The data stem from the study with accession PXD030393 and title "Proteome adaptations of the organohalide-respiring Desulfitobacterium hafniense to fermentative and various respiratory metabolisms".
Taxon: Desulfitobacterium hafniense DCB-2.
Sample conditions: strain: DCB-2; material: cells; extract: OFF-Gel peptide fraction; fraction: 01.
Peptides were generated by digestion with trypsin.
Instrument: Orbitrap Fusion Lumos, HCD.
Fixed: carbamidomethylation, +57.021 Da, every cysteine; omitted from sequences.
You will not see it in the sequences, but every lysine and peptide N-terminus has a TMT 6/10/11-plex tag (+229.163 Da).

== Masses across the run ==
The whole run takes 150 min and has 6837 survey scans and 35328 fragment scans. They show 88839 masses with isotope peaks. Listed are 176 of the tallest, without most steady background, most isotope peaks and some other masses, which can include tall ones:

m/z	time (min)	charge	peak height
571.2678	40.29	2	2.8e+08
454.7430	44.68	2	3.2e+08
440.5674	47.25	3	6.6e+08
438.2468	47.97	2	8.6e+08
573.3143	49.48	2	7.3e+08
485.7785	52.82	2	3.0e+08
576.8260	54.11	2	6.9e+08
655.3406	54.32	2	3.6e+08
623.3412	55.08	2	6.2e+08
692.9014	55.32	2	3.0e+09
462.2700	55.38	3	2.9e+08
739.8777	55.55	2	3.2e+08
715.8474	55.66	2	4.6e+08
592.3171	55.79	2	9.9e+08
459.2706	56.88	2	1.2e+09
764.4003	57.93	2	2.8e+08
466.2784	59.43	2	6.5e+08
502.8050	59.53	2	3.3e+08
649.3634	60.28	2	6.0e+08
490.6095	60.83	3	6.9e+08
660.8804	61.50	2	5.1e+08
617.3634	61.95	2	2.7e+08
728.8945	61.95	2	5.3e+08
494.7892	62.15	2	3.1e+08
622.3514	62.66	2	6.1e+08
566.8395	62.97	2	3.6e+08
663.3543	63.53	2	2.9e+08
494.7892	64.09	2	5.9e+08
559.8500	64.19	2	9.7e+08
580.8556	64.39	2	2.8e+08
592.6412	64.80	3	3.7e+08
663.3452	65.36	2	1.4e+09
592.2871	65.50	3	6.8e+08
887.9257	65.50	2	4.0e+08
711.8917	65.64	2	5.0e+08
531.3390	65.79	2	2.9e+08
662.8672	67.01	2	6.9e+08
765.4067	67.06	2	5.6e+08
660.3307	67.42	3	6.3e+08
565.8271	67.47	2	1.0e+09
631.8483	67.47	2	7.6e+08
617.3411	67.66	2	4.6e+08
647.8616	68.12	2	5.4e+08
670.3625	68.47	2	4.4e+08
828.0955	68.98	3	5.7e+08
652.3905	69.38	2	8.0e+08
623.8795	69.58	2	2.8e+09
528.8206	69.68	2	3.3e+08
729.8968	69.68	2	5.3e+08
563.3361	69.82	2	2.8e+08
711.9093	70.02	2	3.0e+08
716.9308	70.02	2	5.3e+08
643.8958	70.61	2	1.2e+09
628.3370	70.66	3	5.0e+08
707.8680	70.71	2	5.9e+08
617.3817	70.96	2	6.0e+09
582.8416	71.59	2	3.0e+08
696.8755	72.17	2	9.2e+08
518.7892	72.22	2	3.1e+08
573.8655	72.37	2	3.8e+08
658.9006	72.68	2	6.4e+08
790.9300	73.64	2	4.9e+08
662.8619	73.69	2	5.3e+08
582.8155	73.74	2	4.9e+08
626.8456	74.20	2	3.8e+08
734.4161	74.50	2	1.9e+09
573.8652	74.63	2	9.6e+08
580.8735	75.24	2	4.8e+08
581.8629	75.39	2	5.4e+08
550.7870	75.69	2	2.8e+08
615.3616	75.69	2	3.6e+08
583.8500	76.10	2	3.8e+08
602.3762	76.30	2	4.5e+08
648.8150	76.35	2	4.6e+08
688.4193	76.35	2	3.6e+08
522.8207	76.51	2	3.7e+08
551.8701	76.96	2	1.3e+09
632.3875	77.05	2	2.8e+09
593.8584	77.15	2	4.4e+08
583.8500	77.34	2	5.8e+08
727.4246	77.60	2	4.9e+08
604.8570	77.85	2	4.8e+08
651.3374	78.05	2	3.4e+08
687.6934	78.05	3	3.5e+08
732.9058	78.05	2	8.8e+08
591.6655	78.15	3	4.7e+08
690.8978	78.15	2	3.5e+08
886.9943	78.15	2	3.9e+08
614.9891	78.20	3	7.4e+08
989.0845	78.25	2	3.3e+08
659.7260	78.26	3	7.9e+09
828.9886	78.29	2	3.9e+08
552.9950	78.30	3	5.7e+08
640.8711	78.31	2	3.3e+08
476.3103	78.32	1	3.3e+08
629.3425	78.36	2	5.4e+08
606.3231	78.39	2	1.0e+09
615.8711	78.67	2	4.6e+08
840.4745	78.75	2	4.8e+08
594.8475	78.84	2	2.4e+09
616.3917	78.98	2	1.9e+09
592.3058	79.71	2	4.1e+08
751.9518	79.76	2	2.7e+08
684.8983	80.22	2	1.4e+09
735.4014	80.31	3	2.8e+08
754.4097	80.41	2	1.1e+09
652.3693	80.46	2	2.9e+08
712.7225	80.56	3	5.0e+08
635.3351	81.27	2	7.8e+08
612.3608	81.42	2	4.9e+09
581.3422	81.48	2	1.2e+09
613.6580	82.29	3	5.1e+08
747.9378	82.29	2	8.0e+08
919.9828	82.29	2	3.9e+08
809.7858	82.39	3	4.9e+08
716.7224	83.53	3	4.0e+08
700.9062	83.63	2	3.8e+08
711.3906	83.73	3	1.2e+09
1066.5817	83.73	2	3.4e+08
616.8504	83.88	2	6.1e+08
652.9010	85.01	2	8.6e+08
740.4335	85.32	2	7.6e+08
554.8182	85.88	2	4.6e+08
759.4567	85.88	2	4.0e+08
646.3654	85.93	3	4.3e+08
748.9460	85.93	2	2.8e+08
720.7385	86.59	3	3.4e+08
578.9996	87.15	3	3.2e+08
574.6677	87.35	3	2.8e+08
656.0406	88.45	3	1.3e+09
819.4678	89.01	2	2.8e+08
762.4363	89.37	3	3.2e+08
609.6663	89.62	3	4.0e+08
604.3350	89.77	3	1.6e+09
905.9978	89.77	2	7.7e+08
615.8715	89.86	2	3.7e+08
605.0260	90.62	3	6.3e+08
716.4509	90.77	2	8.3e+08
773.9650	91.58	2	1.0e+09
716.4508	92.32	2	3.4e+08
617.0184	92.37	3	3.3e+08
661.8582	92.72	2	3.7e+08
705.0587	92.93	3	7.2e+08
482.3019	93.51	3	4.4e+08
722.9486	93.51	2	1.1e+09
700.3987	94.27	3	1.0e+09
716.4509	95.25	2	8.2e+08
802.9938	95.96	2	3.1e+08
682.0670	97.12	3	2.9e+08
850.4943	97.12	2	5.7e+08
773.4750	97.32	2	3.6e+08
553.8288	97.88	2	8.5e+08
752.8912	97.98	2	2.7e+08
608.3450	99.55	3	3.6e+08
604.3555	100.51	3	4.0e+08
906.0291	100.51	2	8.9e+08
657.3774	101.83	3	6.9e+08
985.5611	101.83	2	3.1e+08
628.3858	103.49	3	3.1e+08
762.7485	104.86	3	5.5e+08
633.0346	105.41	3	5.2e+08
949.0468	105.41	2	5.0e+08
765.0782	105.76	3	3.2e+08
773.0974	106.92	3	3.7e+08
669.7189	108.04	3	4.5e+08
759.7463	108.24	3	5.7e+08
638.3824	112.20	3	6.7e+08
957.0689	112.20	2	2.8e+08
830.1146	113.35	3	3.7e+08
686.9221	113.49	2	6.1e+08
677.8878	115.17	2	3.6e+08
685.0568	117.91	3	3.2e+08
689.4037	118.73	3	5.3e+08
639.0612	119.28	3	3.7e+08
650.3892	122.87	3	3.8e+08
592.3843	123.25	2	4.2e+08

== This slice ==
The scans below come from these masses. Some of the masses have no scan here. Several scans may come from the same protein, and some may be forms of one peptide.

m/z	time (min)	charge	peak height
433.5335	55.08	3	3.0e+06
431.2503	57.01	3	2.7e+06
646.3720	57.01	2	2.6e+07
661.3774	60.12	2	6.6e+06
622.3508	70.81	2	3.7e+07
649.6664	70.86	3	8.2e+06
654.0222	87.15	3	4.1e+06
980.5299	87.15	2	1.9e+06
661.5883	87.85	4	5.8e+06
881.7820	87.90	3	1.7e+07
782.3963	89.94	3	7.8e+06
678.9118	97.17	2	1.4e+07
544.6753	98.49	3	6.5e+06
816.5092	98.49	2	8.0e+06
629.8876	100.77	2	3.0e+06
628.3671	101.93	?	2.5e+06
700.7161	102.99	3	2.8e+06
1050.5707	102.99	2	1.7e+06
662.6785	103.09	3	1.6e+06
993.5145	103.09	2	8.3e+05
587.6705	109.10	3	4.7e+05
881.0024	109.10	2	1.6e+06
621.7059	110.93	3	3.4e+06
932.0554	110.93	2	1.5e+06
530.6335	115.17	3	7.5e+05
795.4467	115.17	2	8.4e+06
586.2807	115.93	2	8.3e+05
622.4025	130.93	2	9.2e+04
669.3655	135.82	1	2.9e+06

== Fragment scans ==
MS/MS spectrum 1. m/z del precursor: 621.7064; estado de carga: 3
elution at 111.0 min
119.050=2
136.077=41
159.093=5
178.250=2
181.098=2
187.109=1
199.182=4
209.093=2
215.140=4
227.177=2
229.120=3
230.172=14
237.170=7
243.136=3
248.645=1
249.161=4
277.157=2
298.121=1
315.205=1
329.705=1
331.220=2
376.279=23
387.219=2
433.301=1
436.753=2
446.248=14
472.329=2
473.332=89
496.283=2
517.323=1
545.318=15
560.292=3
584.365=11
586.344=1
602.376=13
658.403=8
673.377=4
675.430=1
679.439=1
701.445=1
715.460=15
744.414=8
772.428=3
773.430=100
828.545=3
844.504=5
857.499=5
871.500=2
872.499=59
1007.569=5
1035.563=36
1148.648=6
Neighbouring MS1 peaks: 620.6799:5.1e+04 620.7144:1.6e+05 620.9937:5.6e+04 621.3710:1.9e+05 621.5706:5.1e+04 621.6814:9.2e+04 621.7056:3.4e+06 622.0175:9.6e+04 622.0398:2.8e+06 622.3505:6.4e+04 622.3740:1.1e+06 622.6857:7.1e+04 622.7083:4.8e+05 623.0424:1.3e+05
Assigned peaks: 136.077 is immonium Y | 199.182 is internal II-CO | 215.140 is internal IE-CO | 227.177 is internal II | 229.120 is internal LD | 230.172 is tag ion | 237.170 is y2(2+) | 243.136 is internal IE | 249.161 is internal YI-CO | 277.157 is internal YI | 331.220 is b1 | 376.279 is y1 | 446.248 is b2 | 473.332 is y2 | 517.323 is a3 | 545.318 is b3 | 584.365 is y3-H2O | 602.376 is y3 | 658.403 is b4 | 715.460 is y4 | 773.430 is b5 | 828.545 is y5 | 844.504 is a6 | 872.499 is b6 | 1007.569 is a7 | 1035.563 is b7 | 1148.648 is b8
Shortlist: {"TDVLDVYIIEPK": "99%"}

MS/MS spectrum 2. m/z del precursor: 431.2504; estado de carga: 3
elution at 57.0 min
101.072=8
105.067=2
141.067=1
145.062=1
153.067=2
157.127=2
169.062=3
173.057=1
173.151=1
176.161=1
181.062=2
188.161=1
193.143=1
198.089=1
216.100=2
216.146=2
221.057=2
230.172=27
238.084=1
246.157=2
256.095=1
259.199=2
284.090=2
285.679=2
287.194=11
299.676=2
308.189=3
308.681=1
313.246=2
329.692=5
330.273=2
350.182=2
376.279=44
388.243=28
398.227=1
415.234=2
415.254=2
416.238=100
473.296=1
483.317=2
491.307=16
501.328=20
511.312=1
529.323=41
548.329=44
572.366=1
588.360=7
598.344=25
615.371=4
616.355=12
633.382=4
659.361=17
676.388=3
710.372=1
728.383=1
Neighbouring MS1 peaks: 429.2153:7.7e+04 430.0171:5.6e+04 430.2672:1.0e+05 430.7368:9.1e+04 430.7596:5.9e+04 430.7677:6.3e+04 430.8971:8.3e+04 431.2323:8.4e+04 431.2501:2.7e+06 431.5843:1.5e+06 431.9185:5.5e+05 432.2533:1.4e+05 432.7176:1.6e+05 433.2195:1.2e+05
Assigned peaks: 101.072 is immonium Q | 145.062 is internal GD-CO | 173.057 is internal GD | 198.089 is internal SQ-H2O | 216.100 is internal SQ | 230.172 is tag ion | 246.157 is y2(2+) | 259.199 is a1 | 287.194 is b1 | 329.692 is y4-H2O(2+) | 376.279 is y1 | 388.243 is a2 | 398.227 is b2-H2O | 416.238 is b2 | 473.296 is y2-H2O | 491.307 is y2 | 501.328 is a3 | 511.312 is b3-H2O | 529.323 is b3 | 548.329 is y3 | 588.360 is a4 | 598.344 is b4-H2O | 616.355 is b4 | 659.361 is y4-NH3 | 676.388 is y4
Shortlist: {"GELSQGDK": "99%"}

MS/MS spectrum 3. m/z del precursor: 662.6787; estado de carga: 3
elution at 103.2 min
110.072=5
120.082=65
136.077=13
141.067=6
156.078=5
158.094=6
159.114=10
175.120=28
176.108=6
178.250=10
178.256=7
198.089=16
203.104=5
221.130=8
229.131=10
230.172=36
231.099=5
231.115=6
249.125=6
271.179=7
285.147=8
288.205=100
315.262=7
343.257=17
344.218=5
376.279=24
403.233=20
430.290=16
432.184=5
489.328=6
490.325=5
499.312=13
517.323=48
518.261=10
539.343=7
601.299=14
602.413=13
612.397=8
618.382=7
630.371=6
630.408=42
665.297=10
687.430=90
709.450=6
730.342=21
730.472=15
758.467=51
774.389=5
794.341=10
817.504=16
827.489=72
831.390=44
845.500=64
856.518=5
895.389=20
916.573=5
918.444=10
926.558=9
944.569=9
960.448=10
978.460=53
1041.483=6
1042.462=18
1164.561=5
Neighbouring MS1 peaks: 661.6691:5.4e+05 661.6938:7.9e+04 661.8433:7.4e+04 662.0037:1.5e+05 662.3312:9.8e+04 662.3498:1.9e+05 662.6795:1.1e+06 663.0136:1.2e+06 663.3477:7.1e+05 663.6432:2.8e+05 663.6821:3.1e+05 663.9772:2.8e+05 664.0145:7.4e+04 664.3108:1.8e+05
Assigned peaks: 120.082 is immonium F | 158.094 is y1-NH3 | 175.120 is y1 | 203.104 is internal TE-CO | 221.130 is internal FT-CO | 230.172 is tag ion | 231.099 is internal TE | 231.115 is internal FT-H2O | 249.125 is internal FT | 271.179 is y2-NH3 | 288.205 is y2 | 315.262 is a1 | 343.257 is b1 | 403.233 is y3 | 430.290 is b2 | 489.328 is a3 | 499.312 is b3-H2O | 517.323 is b3 | 518.261 is y4 | 601.299 is y5-CH4SO | 602.413 is a4 | 612.397 is b4-H2O | 630.408 is b4 | 665.297 is y5 | 687.430 is b5 | 730.342 is y6-CH4SO | 730.472 is a6 | 758.467 is b6 | 794.341 is y6 | 817.504 is a7 | 827.489 is b7-H2O | 831.390 is y7-CH4SO | 845.500 is b7 | 895.389 is y7 | 916.573 is a8 | 926.558 is b8-H2O | 944.569 is b8 | 978.460 is y8-CH4SO | 1042.462 is y8 | 1164.561 is y10-CH4SO
Shortlist: {"LSSLGASVFTEM[Oxidation]DDLR": "99%"}

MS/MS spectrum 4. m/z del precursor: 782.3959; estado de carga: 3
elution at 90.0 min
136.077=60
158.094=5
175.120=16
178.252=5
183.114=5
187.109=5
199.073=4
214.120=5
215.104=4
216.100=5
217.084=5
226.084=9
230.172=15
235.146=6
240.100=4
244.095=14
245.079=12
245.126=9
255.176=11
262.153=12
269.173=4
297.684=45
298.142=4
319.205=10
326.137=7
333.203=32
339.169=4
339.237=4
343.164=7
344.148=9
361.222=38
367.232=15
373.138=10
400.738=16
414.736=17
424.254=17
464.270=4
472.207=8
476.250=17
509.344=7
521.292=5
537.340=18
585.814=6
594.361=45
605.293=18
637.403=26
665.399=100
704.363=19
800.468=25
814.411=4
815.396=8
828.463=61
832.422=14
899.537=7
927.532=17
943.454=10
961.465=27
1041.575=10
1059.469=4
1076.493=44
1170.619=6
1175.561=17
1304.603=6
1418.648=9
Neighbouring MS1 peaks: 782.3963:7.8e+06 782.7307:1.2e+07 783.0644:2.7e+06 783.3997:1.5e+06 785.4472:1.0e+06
Assigned peaks: 136.077 is immonium Y | 158.094 is y1-NH3 | 175.120 is y1 | 187.109 is internal VS | 214.120 is internal VN | 215.104 is internal VD | 216.100 is internal NE-CO | 217.084 is internal DE-CO | 226.084 is internal NE-H2O | 230.172 is tag ion | 244.095 is internal NE | 245.079 is internal DE | 245.126 is y2-NH3 | 262.153 is y2 | 269.173 is b3(2+) | 297.684 is b4(2+) | 326.137 is internal EVD-H2O | 333.203 is b5(2+) | 339.237 is a1 | 343.164 is internal VNE | 344.148 is internal EVD | 361.222 is y3 | 367.232 is b1 | 373.138 is internal DEQ | 414.736 is b6(2+) | 424.254 is b2 | 464.270 is b7(2+) | 472.207 is internal VDEQ | 476.250 is y4 | 509.344 is a3 | 521.292 is b8(2+) | 537.340 is b3 | 585.814 is b9(2+) | 594.361 is b4 | 605.293 is y5 | 637.403 is a5 | 665.399 is b5 | 704.363 is y6 | 800.468 is a6 | 814.411 is y7-H2O | 815.396 is y7-NH3 | 828.463 is b6 | 832.422 is y7 | 899.537 is a7 | 927.532 is b7 | 943.454 is y8-H2O | 961.465 is y8 | 1041.575 is b8 | 1059.469 is y9-NH3 | 1076.493 is y9 | 1170.619 is b9 | 1175.561 is y10 | 1304.603 is y11 | 1418.648 is y12
Shortlist: {"HGLGAYVNEVDEQVEDVSR": "99%"}

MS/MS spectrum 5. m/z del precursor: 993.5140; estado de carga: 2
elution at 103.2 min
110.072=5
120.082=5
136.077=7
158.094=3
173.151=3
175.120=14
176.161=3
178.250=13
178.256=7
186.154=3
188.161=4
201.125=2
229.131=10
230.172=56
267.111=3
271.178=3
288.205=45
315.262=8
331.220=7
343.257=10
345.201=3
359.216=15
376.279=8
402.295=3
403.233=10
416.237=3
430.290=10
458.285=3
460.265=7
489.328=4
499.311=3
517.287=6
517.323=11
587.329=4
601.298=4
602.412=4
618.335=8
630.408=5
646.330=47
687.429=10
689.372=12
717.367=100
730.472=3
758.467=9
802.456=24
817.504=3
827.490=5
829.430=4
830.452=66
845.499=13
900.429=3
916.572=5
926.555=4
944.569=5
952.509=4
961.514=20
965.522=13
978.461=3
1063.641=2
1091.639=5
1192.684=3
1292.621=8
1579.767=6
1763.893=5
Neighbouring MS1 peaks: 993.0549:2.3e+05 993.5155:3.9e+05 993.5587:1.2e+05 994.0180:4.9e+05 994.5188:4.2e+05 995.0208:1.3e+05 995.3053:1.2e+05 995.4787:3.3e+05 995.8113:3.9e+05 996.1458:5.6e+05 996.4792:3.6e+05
The same neutral mass as scan 3, in a different charge state and at about the same time. Shared peaks include that scan's b4, b5, b6, b7, b8, y1, y2 and y3.
Assigned peaks: 120.082 is immonium F | 158.094 is y1-NH3 | 175.120 is y1 | 230.172 is tag ion | 271.178 is y2-NH3 | 288.205 is y2 | 315.262 is a1 | 343.257 is b1 | 402.295 is a2 | 403.233 is y3 | 430.290 is b2 | 489.328 is a3 | 499.311 is b3-H2O | 517.323 is b3 | 601.298 is y5-CH4SO | 602.412 is a4 | 630.408 is b4 | 687.429 is b5 | 730.472 is a6 | 758.467 is b6 | 817.504 is a7 | 827.490 is b7-H2O | 845.499 is b7 | 916.572 is a8 | 926.555 is b8-H2O | 944.569 is b8 | 961.514 is precursor-CH4SO(2+) | 978.461 is y8-CH4SO | 1063.641 is a9 | 1091.639 is b9 | 1192.684 is b10 | 1292.621 is y12-CH4SO | 1579.767 is y15-CH4SO
Shortlist: {"LSSLGASVFTEM[Oxidation]DDLR": "99%"}

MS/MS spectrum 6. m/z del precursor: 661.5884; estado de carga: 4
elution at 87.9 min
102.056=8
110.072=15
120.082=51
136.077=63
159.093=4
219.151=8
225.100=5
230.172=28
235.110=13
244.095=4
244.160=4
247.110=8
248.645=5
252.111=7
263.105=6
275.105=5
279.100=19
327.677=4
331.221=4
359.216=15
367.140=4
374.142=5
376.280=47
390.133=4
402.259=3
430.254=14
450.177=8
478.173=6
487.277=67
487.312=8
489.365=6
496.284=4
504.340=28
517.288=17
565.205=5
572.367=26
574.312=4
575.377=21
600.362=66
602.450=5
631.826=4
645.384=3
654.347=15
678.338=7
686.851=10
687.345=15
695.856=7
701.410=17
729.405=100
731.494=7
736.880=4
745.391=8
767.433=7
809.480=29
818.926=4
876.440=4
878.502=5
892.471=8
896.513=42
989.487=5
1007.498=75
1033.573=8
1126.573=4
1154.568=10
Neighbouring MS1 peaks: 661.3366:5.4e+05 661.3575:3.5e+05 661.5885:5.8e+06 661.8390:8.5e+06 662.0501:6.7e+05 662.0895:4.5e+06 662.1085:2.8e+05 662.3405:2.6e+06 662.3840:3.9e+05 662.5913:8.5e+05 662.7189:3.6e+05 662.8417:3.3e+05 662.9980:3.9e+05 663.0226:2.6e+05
Assigned peaks: 102.056 is immonium E | 110.072 is immonium H | 120.082 is immonium F | 136.077 is immonium Y | 225.100 is internal HS | 230.172 is tag ion | 235.110 is internal SF | 244.095 is internal QD | 244.160 is y2-NH3(2+) | 252.111 is internal NH | 263.105 is internal DF | 279.100 is internal YD | 331.221 is a1 | 359.216 is b1 | 367.140 is internal DNH | 376.280 is y1 | 402.259 is a2 | 430.254 is b2 | 487.277 is b3 | 487.312 is y2-NH3 | 504.340 is y2 | 517.288 is y7(2+) | 572.367 is a4 | 574.312 is y8(2+) | 575.377 is y3 | 600.362 is b4 | 631.826 is y9(2+) | 645.384 is y4-NH3 | 686.851 is y10-H2O(2+) | 687.345 is y10-NH3(2+) | 695.856 is y10(2+) | 701.410 is a5 | 729.405 is b5 | 736.880 is y11-NH3(2+) | 745.391 is y11(2+) | 809.480 is y5 | 818.926 is y12(2+) | 876.440 is y13(2+) | 878.502 is y6-H2O | 892.471 is b6 | 896.513 is y6 | 989.487 is b7-H2O | 1007.498 is b7 | 1033.573 is y7 | 1126.573 is a8 | 1154.568 is b8
Shortlist: {"EAGLEYDFVQDNHSFSAQK": "99%"}

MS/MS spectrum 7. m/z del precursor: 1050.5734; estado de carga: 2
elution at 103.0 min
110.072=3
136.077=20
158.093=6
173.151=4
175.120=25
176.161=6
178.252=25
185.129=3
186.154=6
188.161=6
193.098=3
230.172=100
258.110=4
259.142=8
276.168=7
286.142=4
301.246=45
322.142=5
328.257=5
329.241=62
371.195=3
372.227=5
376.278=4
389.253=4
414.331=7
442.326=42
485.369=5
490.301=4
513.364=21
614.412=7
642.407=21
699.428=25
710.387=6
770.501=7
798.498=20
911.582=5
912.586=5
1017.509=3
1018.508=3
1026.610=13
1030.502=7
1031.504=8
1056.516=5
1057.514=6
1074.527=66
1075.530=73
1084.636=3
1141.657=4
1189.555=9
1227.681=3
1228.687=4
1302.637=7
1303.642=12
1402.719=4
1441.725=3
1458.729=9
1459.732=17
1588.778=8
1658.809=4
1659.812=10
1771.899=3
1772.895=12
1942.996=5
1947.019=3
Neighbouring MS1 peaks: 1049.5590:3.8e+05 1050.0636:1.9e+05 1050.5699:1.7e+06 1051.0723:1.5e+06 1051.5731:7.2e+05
Assigned peaks: 136.077 is immonium Y | 158.093 is y1-NH3 | 175.120 is y1 | 185.129 is internal LA | 230.172 is tag ion | 258.110 is internal AEG | 259.142 is y2-NH3 | 276.168 is y2 | 286.142 is internal EGV | 301.246 is a1 | 322.142 is internal GYT | 329.241 is b1 | 371.195 is internal LAEG | 372.227 is y3-NH3 | 389.253 is y3 | 414.331 is a2 | 442.326 is b2 | 485.369 is a3 | 490.301 is y4 | 513.364 is b3 | 614.412 is a4 | 642.407 is b4 | 699.428 is b5 | 710.387 is y6 | 770.501 is a6 | 798.498 is b6 | 911.582 is b7 | 912.586 is b7 M+1 | 1017.509 is y9 | 1018.508 is y9 M+1 | 1026.610 is b8 | 1056.516 is y10-H2O | 1074.527 is y10 | 1075.530 is y10 M+1 | 1189.555 is y11 | 1227.681 is b11 | 1228.687 is b11 M+1 | 1302.637 is y12 | 1458.729 is y14 | 1459.732 is y14 M+1 | 1658.809 is y16 | 1771.899 is y17
Shortlist: {"VLAEGVLDGGSYGYTLTR": "99%"}

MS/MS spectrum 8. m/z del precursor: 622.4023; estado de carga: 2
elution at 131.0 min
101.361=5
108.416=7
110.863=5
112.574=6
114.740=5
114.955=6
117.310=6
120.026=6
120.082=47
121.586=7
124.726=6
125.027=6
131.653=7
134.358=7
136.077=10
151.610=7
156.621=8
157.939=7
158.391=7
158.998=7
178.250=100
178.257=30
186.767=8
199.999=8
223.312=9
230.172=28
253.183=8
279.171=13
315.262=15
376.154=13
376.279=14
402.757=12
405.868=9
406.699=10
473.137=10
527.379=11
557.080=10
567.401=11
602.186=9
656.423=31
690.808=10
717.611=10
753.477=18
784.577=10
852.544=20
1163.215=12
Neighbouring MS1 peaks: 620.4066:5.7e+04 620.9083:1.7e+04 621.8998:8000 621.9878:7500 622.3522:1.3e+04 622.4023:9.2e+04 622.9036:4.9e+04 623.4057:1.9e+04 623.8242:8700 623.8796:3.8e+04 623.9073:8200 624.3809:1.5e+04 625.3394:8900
Assigned peaks: -
Shortlist: unidentified

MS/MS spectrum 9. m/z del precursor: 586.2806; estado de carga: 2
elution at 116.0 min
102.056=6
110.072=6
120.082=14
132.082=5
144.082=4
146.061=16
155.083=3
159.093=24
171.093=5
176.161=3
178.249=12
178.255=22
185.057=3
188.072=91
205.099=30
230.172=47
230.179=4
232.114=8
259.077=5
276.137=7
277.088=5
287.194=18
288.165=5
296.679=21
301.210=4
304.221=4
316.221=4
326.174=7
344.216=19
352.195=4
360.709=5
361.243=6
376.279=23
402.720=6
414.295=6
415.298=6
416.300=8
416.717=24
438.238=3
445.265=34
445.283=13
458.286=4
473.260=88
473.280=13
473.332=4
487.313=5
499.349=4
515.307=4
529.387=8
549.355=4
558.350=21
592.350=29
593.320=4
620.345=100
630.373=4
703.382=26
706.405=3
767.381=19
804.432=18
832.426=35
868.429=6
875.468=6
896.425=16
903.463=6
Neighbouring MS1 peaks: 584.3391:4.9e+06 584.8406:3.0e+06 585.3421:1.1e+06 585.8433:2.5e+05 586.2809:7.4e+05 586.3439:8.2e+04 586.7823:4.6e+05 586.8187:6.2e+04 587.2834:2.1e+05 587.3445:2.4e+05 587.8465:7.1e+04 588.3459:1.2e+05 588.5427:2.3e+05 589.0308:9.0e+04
Assigned peaks: 102.056 is immonium E | 120.082 is immonium F | 159.093 is immonium W | 205.099 is y1 | 230.172 is tag ion | 276.137 is y2 | 287.194 is b1 | 445.283 is a2 | 473.280 is b2 | 592.350 is a3 | 620.345 is b3 | 703.382 is b4-CH4SO | 767.381 is b4 | 832.426 is b5-CH4SO | 868.429 is a5 | 896.425 is b5 | 903.463 is b6-CH4SO
Shortlist: {"GWFM[Oxidation]EAW": "99%"}

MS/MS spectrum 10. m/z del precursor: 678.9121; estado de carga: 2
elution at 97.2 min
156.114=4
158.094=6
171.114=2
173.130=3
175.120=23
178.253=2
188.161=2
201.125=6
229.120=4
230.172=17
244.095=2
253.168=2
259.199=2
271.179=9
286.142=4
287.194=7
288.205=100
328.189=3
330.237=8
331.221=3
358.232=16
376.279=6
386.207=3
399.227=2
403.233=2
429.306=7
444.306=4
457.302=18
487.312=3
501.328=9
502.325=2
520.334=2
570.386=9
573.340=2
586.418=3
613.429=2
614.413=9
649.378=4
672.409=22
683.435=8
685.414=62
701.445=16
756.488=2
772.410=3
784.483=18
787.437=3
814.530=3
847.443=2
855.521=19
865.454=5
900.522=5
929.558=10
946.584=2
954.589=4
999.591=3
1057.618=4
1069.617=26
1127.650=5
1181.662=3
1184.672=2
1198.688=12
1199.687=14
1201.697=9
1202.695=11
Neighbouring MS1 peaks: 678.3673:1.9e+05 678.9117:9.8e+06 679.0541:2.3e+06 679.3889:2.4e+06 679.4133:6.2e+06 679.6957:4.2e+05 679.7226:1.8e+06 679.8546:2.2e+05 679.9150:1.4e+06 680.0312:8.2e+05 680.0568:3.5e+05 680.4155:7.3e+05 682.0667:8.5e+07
Assigned peaks: 158.094 is y1-NH3 | 171.114 is internal AV | 175.120 is y1 | 201.125 is internal LD-CO | 229.120 is internal LD | 230.172 is tag ion | 259.199 is a1 | 271.179 is y2-NH3 | 286.142 is internal DVA | 287.194 is b1 | 288.205 is y2 | 328.189 is internal VLD | 330.237 is a2 | 358.232 is b2 | 386.207 is y3-NH3 | 399.227 is internal AVLD | 403.233 is y3 | 429.306 is a3 | 457.302 is b3 | 570.386 is b4 | 573.340 is y5 | 672.409 is y6 | 685.414 is b5 | 756.488 is a6 | 784.483 is b6 | 787.437 is y7 | 855.521 is b7 | 900.522 is y8 | 954.589 is b8 | 999.591 is y9 | 1069.617 is b9
Shortlist: {"GAVLDVAVDLR": "99%"}

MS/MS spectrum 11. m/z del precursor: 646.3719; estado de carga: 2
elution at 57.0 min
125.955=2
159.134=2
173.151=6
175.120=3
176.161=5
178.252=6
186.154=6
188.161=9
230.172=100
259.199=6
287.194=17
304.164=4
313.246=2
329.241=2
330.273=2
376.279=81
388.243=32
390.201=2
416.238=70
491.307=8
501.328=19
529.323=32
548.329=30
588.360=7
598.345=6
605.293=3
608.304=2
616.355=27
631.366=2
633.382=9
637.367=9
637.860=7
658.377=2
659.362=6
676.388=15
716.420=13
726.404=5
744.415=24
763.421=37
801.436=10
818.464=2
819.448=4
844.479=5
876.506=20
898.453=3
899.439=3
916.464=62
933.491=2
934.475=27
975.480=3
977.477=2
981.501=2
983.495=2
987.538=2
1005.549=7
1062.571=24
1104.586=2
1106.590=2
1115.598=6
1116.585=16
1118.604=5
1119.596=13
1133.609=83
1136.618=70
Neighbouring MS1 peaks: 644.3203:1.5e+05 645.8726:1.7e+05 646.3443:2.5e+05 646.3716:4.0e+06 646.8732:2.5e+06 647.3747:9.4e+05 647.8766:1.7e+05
The same neutral mass as scan 2, in a different charge state and at about the same time. Recurring here: scan 2's b1, b2, b3, b4, y1, y2, y3 and y4.
Assigned peaks: 230.172 is tag ion | 259.199 is a1 | 287.194 is b1 | 376.279 is y1 | 388.243 is a2 | 416.238 is b2 | 491.307 is y2 | 501.328 is a3 | 529.323 is b3 | 548.329 is y3 | 588.360 is a4 | 598.345 is b4-H2O | 616.355 is b4 | 637.367 is precursor-H2O(2+) | 637.860 is precursor-NH3(2+) | 658.377 is y4-H2O | 659.362 is y4-NH3 | 676.388 is y4 | 716.420 is a5 | 726.404 is b5-H2O | 744.415 is b5 | 763.421 is y5 | 801.436 is b6 | 876.506 is y6 | 898.453 is b7-H2O | 899.439 is b7-NH3 | 916.464 is b7 | 987.538 is y7-H2O | 1005.549 is y7
Shortlist: {"GELSQGDK": "99%"}

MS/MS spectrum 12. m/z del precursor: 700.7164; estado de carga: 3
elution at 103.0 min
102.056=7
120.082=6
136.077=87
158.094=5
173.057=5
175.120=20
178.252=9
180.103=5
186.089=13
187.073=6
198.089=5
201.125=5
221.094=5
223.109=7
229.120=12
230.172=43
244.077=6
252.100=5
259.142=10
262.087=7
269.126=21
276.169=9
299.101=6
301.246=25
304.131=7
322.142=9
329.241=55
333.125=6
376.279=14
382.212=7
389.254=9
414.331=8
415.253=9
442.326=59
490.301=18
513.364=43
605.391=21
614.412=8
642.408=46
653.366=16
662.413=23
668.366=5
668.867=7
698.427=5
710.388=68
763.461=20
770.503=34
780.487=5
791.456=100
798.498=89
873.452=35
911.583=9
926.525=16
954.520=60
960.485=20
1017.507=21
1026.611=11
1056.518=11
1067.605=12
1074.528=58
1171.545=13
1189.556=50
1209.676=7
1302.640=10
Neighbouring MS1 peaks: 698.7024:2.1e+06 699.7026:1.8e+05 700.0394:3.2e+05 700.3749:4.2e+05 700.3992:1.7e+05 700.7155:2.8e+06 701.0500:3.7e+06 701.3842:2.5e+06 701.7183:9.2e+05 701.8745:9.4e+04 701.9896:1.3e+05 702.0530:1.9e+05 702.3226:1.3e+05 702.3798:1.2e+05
The same neutral mass as scan 7, in a different charge state and at about the same time. The peaks in common include scan 7's y2, y3, y4, y6, y9, y10, y11 and y12.
Assigned peaks: 102.056 is immonium E | 136.077 is immonium Y | 158.094 is y1-NH3 | 173.057 is internal DG | 175.120 is y1 | 187.073 is internal EG | 201.125 is internal LD-CO | 221.094 is internal YG | 229.120 is internal LD | 230.172 is tag ion | 259.142 is y2-NH3 | 276.169 is y2 | 301.246 is a1 | 304.131 is internal GYT-H2O | 322.142 is internal GYT | 329.241 is b1 | 389.254 is y3 | 414.331 is a2 | 442.326 is b2 | 490.301 is y4 | 513.364 is b3 | 614.412 is a4 | 642.408 is b4 | 653.366 is y5 | 710.388 is y6 | 770.503 is a6 | 780.487 is b6-H2O | 798.498 is b6 | 873.452 is y7 | 911.583 is b7 | 960.485 is y8 | 1017.507 is y9 | 1026.611 is b8 | 1056.518 is y10-H2O | 1074.528 is y10 | 1171.545 is y11-H2O | 1189.556 is y11 | 1209.676 is b11-H2O | 1302.640 is y12
Shortlist: {"VLAEGVLDGGSYGYTLTR": "99%"}

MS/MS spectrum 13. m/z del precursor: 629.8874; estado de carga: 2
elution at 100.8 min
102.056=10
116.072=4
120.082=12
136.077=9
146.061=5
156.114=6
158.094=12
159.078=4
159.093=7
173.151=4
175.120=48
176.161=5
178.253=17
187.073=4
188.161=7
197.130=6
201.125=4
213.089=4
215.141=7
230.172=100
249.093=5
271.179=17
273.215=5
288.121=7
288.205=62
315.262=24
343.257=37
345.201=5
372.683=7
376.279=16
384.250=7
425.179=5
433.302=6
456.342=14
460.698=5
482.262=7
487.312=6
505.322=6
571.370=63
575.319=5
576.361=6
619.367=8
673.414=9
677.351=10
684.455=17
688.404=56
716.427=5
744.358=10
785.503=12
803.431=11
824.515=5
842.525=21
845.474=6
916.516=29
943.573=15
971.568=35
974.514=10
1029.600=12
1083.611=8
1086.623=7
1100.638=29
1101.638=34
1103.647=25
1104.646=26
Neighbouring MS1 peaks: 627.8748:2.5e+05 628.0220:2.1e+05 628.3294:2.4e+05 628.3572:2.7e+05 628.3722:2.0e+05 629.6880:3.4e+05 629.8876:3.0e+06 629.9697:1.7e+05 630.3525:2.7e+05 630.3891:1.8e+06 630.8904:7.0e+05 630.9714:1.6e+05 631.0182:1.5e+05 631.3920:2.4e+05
Assigned peaks: 102.056 is immonium E | 158.094 is y1-NH3 | 159.078 is internal TG | 175.120 is y1 | 187.073 is internal GE | 197.130 is internal LT-H2O | 215.141 is internal LT | 230.172 is tag ion | 271.179 is y2-NH3 | 288.121 is internal TGE | 288.205 is y2 | 315.262 is a1 | 343.257 is b1 | 456.342 is b2 | 571.370 is b3 | 575.319 is y5 | 684.455 is b4 | 688.404 is y6 | 785.503 is b5 | 803.431 is y7 | 824.515 is b6-H2O | 842.525 is b6 | 916.516 is y8 | 943.573 is a7 | 971.568 is b7
Shortlist: {"ILDLTGEIR": "99%"}

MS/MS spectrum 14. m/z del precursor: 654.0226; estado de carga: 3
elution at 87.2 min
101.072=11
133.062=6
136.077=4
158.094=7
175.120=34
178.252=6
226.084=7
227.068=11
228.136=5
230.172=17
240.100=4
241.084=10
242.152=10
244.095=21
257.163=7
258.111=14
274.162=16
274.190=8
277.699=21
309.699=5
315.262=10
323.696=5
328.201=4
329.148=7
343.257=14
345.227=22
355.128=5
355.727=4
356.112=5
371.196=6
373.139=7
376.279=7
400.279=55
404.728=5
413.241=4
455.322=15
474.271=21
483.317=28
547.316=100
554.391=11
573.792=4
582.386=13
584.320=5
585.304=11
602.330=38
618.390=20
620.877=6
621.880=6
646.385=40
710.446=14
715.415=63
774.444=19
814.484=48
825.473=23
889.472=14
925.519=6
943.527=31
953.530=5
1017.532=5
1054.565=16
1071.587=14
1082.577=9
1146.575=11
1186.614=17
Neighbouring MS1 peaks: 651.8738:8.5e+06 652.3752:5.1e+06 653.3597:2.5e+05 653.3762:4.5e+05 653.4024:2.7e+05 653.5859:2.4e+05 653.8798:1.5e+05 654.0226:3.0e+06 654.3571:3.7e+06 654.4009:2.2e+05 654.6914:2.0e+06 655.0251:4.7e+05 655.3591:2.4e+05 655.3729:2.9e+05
Assigned peaks: 101.072 is immonium Q | 158.094 is y1-NH3 | 175.120 is y1 | 228.136 is internal VQ | 230.172 is tag ion | 240.100 is internal QE-H2O | 242.152 is internal LQ | 244.095 is internal QD | 257.163 is y2-NH3 | 258.111 is internal QE | 274.190 is y2 | 315.262 is a1 | 328.201 is y3-NH3 | 329.148 is internal QEA | 343.257 is b1 | 345.227 is y3 | 355.128 is internal DQE-H2O | 371.196 is internal LQE | 373.139 is internal DQE | 400.279 is b2 | 474.271 is y4 | 483.317 is b3-CH4SO | 547.316 is b3 | 582.386 is b4-CH4SO | 584.320 is y5-H2O | 585.304 is y5-NH3 | 602.330 is y5 | 618.390 is a4 | 646.385 is b4 | 710.446 is b5-CH4SO | 715.415 is y6 | 774.444 is b5 | 814.484 is y7 | 825.473 is b6-CH4SO | 889.472 is b6 | 925.519 is y8-H2O | 943.527 is y8 | 953.530 is b7-CH4SO | 1017.532 is b7 | 1054.565 is y9-NH3 | 1071.587 is y9 | 1082.577 is b8-CH4SO | 1146.575 is b8 | 1186.614 is y10
Shortlist: {"IGM[Oxidation]VQDQEVLQEAVR": "99%"}

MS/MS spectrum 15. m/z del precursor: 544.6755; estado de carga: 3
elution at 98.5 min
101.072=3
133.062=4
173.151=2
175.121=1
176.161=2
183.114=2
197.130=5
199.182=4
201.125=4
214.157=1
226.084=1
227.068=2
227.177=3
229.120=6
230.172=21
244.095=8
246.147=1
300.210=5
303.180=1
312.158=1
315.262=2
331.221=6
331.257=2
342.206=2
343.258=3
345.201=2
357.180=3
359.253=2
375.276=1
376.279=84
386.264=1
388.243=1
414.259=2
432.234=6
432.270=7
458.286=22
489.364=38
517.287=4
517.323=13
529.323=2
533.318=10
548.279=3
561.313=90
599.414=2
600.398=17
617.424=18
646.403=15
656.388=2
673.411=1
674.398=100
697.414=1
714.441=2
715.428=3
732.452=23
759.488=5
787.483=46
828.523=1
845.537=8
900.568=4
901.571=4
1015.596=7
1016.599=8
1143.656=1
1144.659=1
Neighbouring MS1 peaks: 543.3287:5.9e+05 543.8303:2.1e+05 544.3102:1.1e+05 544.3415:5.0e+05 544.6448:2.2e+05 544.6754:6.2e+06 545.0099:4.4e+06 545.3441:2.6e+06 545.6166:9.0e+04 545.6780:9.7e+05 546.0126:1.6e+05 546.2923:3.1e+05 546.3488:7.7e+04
Assigned peaks: 101.072 is immonium Q | 199.182 is internal II-CO | 201.125 is internal LD-CO | 227.177 is internal II | 229.120 is internal LD | 230.172 is tag ion | 244.095 is internal DQ | 331.221 is b1 | 342.206 is internal ILD | 357.180 is internal LDQ | 359.253 is y1-NH3 | 376.279 is y1 | 414.259 is b2-H2O | 432.270 is b2 | 489.364 is y2 | 533.318 is a3 | 561.313 is b3 | 599.414 is y3-H2O | 600.398 is y3-NH3 | 617.424 is y3 | 646.403 is a4 | 656.388 is b4-H2O | 674.398 is b4 | 714.441 is y4-H2O | 715.428 is y4-NH3 | 732.452 is y4 | 759.488 is a5 | 787.483 is b5 | 845.537 is y5 | 900.568 is b6 | 901.571 is b6 M+1 | 1015.596 is b7 | 1016.599 is b7 M+1 | 1143.656 is b8 | 1144.659 is b8 M+1
Shortlist: {"TTEIILDQIK": "99%"}

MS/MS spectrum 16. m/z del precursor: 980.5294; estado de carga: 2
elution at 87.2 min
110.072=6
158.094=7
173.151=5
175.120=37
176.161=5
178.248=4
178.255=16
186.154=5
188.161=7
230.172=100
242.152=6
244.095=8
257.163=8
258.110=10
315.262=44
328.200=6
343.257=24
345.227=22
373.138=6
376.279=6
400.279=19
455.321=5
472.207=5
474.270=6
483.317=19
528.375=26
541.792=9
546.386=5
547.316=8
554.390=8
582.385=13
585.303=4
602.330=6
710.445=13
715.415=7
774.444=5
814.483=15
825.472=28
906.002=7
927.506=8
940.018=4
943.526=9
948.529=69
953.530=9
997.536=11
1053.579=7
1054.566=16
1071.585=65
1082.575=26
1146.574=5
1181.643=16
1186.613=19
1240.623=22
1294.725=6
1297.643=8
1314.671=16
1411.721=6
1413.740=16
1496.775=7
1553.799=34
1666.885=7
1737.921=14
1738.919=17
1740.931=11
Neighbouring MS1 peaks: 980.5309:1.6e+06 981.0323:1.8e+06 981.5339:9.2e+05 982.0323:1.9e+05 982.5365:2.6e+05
The same neutral mass as scan 14, in a different charge state and at about the same time. Shared peaks include that scan's y3, y4, y5, y6, y7, y8, y9 and y10.
Assigned peaks: 158.094 is y1-NH3 | 175.120 is y1 | 230.172 is tag ion | 257.163 is y2-NH3 | 315.262 is a1 | 328.200 is y3-NH3 | 343.257 is b1 | 345.227 is y3 | 373.138 is internal DQE | 400.279 is b2 | 472.207 is internal DQEV | 474.270 is y4 | 483.317 is b3-CH4SO | 547.316 is b3 | 582.385 is b4-CH4SO | 585.303 is y5-NH3 | 602.330 is y5 | 710.445 is b5-CH4SO | 715.415 is y6 | 774.444 is b5 | 814.483 is y7 | 825.472 is b6-CH4SO | 943.526 is y8 | 948.529 is precursor-CH4SO(2+) | 953.530 is b7-CH4SO | 1053.579 is y9-H2O | 1054.566 is y9-NH3 | 1071.585 is y9 | 1082.575 is b8-CH4SO | 1146.574 is b8 | 1181.643 is b9-CH4SO | 1186.613 is y10 | 1294.725 is b10-CH4SO | 1297.643 is y11-NH3 | 1314.671 is y11 | 1413.740 is y12 | 1496.775 is y13-CH4SO | 1553.799 is y14-CH4SO
Shortlist: {"IGM[Oxidation]VQDQEVLQEAVR": "99%"}

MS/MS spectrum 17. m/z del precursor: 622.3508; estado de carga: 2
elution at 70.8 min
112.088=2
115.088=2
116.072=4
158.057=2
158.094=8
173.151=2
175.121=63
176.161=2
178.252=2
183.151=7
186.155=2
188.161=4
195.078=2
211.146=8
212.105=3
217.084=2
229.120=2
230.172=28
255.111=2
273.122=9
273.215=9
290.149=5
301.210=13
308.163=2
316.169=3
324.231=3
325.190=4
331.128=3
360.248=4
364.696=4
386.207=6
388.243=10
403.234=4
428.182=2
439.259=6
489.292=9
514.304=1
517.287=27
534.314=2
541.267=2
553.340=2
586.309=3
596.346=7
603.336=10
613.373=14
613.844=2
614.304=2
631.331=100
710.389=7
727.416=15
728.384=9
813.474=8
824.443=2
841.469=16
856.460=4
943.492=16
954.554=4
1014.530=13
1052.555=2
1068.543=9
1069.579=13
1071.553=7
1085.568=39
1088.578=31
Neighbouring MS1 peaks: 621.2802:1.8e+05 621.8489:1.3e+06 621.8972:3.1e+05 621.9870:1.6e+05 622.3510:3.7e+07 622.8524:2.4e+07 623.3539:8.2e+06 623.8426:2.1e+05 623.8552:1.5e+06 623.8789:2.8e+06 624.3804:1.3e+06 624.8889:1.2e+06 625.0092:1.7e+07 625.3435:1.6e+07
Assigned peaks: 112.088 is immonium R-NH3 | 158.094 is y1-NH3 | 175.121 is y1 | 183.151 is internal PL-CO | 211.146 is internal PL | 212.105 is internal NP | 217.084 is internal SE | 229.120 is internal LD | 230.172 is tag ion | 273.122 is y2-NH3 | 273.215 is a1 | 290.149 is y2 | 301.210 is b1 | 324.231 is internal PLL | 325.190 is internal NPL | 331.128 is internal SEN | 360.248 is a2 | 386.207 is y3-NH3 | 388.243 is b2 | 403.234 is y3 | 428.182 is internal SENP | 439.259 is internal PLLD | 489.292 is a3 | 517.287 is b3 | 596.346 is y5-NH3 | 603.336 is a4 | 613.373 is y5 | 613.844 is precursor-NH3(2+) | 614.304 is b4-NH3 | 631.331 is b4 | 710.389 is y6-NH3 | 727.416 is y6 | 728.384 is b5 | 813.474 is a6 | 824.443 is b6-NH3 | 841.469 is b6 | 856.460 is y7 | 943.492 is y8 | 954.554 is b7 | 1052.555 is b8-NH3 | 1069.579 is b8
Shortlist: {"ASENPLLDR": "99%"}

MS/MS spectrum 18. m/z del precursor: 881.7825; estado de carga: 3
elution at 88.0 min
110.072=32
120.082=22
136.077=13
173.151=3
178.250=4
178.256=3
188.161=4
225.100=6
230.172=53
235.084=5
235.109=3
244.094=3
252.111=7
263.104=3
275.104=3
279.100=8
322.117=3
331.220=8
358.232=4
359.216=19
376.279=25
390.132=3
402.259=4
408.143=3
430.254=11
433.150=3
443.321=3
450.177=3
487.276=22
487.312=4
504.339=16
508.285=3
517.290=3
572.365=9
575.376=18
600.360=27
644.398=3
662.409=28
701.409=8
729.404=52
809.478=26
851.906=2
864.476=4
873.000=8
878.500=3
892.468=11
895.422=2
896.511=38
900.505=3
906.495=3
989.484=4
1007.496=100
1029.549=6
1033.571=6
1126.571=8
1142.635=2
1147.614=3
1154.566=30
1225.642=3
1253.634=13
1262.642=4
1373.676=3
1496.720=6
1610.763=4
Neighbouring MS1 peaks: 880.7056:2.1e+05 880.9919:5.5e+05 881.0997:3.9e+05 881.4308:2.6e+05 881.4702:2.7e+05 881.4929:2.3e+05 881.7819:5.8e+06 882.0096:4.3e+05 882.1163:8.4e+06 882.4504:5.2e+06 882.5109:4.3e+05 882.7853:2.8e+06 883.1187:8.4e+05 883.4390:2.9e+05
The same neutral mass as scan 6, at another charge and at about the same time. Shared peaks include scan 6's b8, y1, y2, y3, y5, y6, y7 and y7(2+).
Assigned peaks: 110.072 is immonium H | 120.082 is immonium F | 136.077 is immonium Y | 225.100 is internal HS | 230.172 is tag ion | 235.109 is internal SF | 244.094 is internal QD | 252.111 is internal NH | 263.104 is internal DF | 279.100 is internal YD | 331.220 is a1 | 359.216 is b1 | 376.279 is y1 | 390.132 is internal EYD-H2O | 402.259 is a2 | 408.143 is internal EYD | 430.254 is b2 | 487.276 is b3 | 487.312 is y2-NH3 | 504.339 is y2 | 508.285 is y7-H2O(2+) | 517.290 is y7(2+) | 572.365 is a4 | 575.376 is y3 | 600.360 is b4 | 644.398 is y4-H2O | 662.409 is y4 | 701.409 is a5 | 729.404 is b5 | 809.478 is y5 | 864.476 is a6 | 878.500 is y6-H2O | 892.468 is b6 | 896.511 is y6 | 989.484 is b7-H2O | 1007.496 is b7 | 1033.571 is y7 | 1126.571 is a8 | 1147.614 is y8 | 1154.566 is b8 | 1225.642 is a9 | 1253.634 is b9 | 1262.642 is y9 | 1373.676 is y10-NH3 | 1496.720 is b11 | 1610.763 is b12
Shortlist: {"EAGLEYDFVQDNHSFSAQK": "99%"}

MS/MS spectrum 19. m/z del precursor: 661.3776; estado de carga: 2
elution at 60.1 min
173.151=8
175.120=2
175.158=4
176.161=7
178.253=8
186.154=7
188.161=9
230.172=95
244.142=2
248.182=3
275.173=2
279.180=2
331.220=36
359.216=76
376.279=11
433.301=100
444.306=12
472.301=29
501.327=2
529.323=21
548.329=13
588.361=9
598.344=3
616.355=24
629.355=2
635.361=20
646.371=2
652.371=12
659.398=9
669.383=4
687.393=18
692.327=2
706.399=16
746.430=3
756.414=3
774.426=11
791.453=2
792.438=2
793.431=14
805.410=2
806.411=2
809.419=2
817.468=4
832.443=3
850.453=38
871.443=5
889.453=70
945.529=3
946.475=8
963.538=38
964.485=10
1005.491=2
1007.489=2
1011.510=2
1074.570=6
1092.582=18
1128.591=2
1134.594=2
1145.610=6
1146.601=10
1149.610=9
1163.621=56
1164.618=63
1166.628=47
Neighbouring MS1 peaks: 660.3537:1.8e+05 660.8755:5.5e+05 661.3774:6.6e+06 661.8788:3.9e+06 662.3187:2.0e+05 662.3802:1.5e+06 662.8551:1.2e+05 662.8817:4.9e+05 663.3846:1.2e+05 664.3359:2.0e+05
Assigned peaks: 230.172 is tag ion | 331.220 is a1 | 359.216 is b1 | 376.279 is y1 | 433.301 is y2 | 444.306 is a2 | 472.301 is b2 | 501.327 is a3 | 529.323 is b3 | 548.329 is y3 | 588.361 is a4 | 598.344 is b4-H2O | 616.355 is b4 | 635.361 is y4 | 652.371 is precursor-H2O(2+) | 659.398 is a5 | 669.383 is b5-H2O | 687.393 is b5 | 706.399 is y5 | 746.430 is a6 | 756.414 is b6-H2O | 774.426 is b6 | 793.431 is y6 | 832.443 is y7-H2O | 850.453 is y7 | 871.443 is b7-H2O | 889.453 is b7 | 945.529 is y8-H2O | 946.475 is b8 | 963.538 is y8
Shortlist: {"ELGSASDGK": "99%"}

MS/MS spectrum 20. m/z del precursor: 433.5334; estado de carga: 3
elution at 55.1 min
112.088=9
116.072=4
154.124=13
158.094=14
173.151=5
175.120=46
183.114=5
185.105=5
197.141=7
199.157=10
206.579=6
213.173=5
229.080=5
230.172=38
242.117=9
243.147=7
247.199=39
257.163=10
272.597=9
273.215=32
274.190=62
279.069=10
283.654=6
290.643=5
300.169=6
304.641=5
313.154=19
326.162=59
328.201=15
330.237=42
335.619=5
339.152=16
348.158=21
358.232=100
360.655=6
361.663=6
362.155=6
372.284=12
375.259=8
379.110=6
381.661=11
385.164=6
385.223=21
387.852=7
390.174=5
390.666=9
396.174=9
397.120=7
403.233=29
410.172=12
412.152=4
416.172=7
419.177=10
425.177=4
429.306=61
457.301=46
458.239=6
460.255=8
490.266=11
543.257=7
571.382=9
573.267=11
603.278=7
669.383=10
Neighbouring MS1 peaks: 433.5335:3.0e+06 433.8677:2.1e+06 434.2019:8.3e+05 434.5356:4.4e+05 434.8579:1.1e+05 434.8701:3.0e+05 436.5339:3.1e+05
Assigned peaks: -
Shortlist: no peptide assigned

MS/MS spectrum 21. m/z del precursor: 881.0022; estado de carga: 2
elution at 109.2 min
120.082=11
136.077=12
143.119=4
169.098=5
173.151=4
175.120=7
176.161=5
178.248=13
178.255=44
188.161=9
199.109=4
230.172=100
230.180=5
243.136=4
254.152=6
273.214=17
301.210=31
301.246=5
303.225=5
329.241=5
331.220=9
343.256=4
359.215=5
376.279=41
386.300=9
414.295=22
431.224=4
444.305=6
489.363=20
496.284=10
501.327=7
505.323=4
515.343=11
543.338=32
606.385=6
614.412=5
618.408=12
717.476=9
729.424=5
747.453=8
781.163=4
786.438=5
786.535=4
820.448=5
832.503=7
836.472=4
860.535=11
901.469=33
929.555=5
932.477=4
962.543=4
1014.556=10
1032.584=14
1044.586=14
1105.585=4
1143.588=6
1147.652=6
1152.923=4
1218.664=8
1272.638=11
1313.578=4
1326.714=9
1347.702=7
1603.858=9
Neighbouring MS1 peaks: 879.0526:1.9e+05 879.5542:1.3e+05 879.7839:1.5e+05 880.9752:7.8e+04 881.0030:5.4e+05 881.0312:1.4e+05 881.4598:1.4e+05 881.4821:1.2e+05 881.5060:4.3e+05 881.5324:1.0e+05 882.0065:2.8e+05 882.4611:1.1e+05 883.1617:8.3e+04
Assigned peaks: 230.172 is tag ion | 243.136 is internal LE | 273.214 is a1 | 301.210 is b1 | 376.279 is y1 | 386.300 is a2 | 414.295 is b2 | 489.363 is y2 | 515.343 is a3 | 543.338 is b3 | 618.408 is y3 | 729.424 is b4 | 747.453 is y4 | 786.438 is b5 | 860.535 is y5 | 901.469 is b6 | 1014.556 is b7 | 1032.584 is y7 | 1143.588 is b8 | 1218.664 is y8 | 1272.638 is b9 | 1347.702 is y9
Shortlist: {"ALEWGDLEELK": "99%"}

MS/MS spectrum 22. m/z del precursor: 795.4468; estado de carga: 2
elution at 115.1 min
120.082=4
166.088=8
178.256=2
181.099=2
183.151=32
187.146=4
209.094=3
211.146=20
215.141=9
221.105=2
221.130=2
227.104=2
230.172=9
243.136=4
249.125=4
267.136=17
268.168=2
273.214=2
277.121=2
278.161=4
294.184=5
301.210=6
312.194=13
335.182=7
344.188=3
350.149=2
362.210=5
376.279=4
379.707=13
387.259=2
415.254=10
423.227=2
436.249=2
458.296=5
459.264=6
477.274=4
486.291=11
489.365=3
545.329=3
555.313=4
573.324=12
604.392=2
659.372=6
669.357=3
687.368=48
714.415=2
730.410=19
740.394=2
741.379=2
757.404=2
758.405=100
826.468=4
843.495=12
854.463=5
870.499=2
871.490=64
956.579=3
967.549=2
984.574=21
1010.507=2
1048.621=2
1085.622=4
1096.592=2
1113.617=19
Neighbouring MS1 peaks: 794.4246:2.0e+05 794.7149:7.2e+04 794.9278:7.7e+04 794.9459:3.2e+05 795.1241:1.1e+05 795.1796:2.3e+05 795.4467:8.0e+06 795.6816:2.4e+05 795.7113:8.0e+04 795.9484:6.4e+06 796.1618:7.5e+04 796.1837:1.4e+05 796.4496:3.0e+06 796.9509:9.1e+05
Assigned peaks: 120.082 is immonium F | 166.088 is y1 | 183.151 is internal PL-CO | 187.146 is internal LT-CO | 209.094 is internal EP-H2O | 211.146 is internal PL | 215.141 is internal LT | 227.104 is internal EP | 230.172 is tag ion | 243.136 is internal IE | 249.125 is y2-H2O | 267.136 is y2 | 273.214 is a1 | 294.184 is internal PLT-H2O | 301.210 is b1 | 312.194 is internal PLT | 362.210 is y3-H2O | 387.259 is a2 | 415.254 is b2 | 458.296 is a3 | 459.264 is y4-H2O | 477.274 is y4 | 486.291 is b3 | 545.329 is a4 | 555.313 is b4-H2O | 573.324 is b4 | 659.372 is a5 | 669.357 is b5-H2O | 687.368 is b5 | 730.410 is a6 | 740.394 is b6-H2O | 741.379 is b6-NH3 | 758.405 is b6 | 843.495 is a7 | 854.463 is b7-NH3 | 871.490 is b7 | 956.579 is a8 | 967.549 is b8-NH3 | 984.574 is b8 | 1085.622 is a9 | 1096.592 is b9-NH3 | 1113.617 is b9
Shortlist: {"ANASNAIIEPLTF": "99%"}

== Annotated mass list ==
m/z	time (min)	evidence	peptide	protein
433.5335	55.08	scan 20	unknown	-
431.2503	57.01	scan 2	GELSQGDK	GntR domain protein (B8FWM2)
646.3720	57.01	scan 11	GELSQGDK	GntR domain protein (B8FWM2)
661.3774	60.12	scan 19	ELGSASDGK	GntR domain protein (B8FVL6)
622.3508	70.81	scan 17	ASENPLLDR	GntR domain protein (B8FWM2)
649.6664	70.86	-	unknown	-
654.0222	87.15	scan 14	IGM[Oxidation]VQDQEVLQEAVR	Aminotransferase class I and II (B8G060)
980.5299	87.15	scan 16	IGM[Oxidation]VQDQEVLQEAVR	Aminotransferase class I and II (B8G060)
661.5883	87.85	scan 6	EAGLEYDFVQDNHSFSAQK	dTDP-4-dehydrorhamnose 3,5-epimerase (B8FVS1)
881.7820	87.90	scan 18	EAGLEYDFVQDNHSFSAQK	dTDP-4-dehydrorhamnose 3,5-epimerase (B8FVS1)
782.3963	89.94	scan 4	HGLGAYVNEVDEQVEDVSR	GntR domain protein (B8FVL6)
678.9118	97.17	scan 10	GAVLDVAVDLR	dTDP-4-dehydrorhamnose 3,5-epimerase (B8FVS1)
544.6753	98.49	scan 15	TTEIILDQIK	GntR domain protein (B8FWM2)
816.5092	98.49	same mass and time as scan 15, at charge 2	TTEIILDQIK	GntR domain protein (B8FWM2)
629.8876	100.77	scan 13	ILDLTGEIR	GntR domain protein (B8FVL6)
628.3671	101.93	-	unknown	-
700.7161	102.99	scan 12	VLAEGVLDGGSYGYTLTR	Aminotransferase class I and II (B8G060)
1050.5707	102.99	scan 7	VLAEGVLDGGSYGYTLTR	Aminotransferase class I and II (B8G060)
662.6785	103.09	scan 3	LSSLGASVFTEM[Oxidation]DDLR	Aminotransferase class I and II (B8G060)
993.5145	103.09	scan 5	LSSLGASVFTEM[Oxidation]DDLR	Aminotransferase class I and II (B8G060)
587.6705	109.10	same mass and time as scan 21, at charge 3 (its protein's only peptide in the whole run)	ALEWGDLEELK	Dimethylsulfoxide reductase, chain B (B8FR74) (rests on one peptide)
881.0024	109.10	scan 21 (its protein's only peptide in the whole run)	ALEWGDLEELK	Dimethylsulfoxide reductase, chain B (B8FR74) (rests on one peptide)
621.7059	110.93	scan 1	TDVLDVYIIEPK	dTDP-4-dehydrorhamnose 3,5-epimerase (B8FVS1)
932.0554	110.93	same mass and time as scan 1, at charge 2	TDVLDVYIIEPK	dTDP-4-dehydrorhamnose 3,5-epimerase (B8FVS1)
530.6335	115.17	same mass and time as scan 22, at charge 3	ANASNAIIEPLTF	GntR domain protein (B8FWM2)
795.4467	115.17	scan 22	ANASNAIIEPLTF	GntR domain protein (B8FWM2)
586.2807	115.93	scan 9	GWFM[Oxidation]EAW	dTDP-4-dehydrorhamnose 3,5-epimerase (B8FVS1)
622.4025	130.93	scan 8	unknown	-
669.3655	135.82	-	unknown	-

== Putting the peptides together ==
- Scans 1, 6, 9, 10 and 18: 4 peptides of dTDP-4-dehydrorhamnose 3,5-epimerase (Dhaf_4471, B8FVS1). These scans cover residues 6-17, 24-30, 37-55 and 79-89 of its 186 residues.
- Scans 2, 11, 15, 17 and 22: 4 peptides of GntR domain protein (Dhaf_4519, B8FWM2). These scans cover residues 11-20, 26-33, 76-88 and 158-166 of its 240 residues.
- Scans 3, 5, 7, 12, 14 and 16: 3 peptides of Aminotransferase class I and II (Dhaf_3098, B8G060). These scans cover residues 6-21, 50-67 and 364-378 of its 388 residues.
- Scans 4, 13 and 19: 3 peptides of GntR domain protein (Dhaf_4413, B8FVL6). These scans cover residues 68-86, 137-145 and 173-181 of its 241 residues.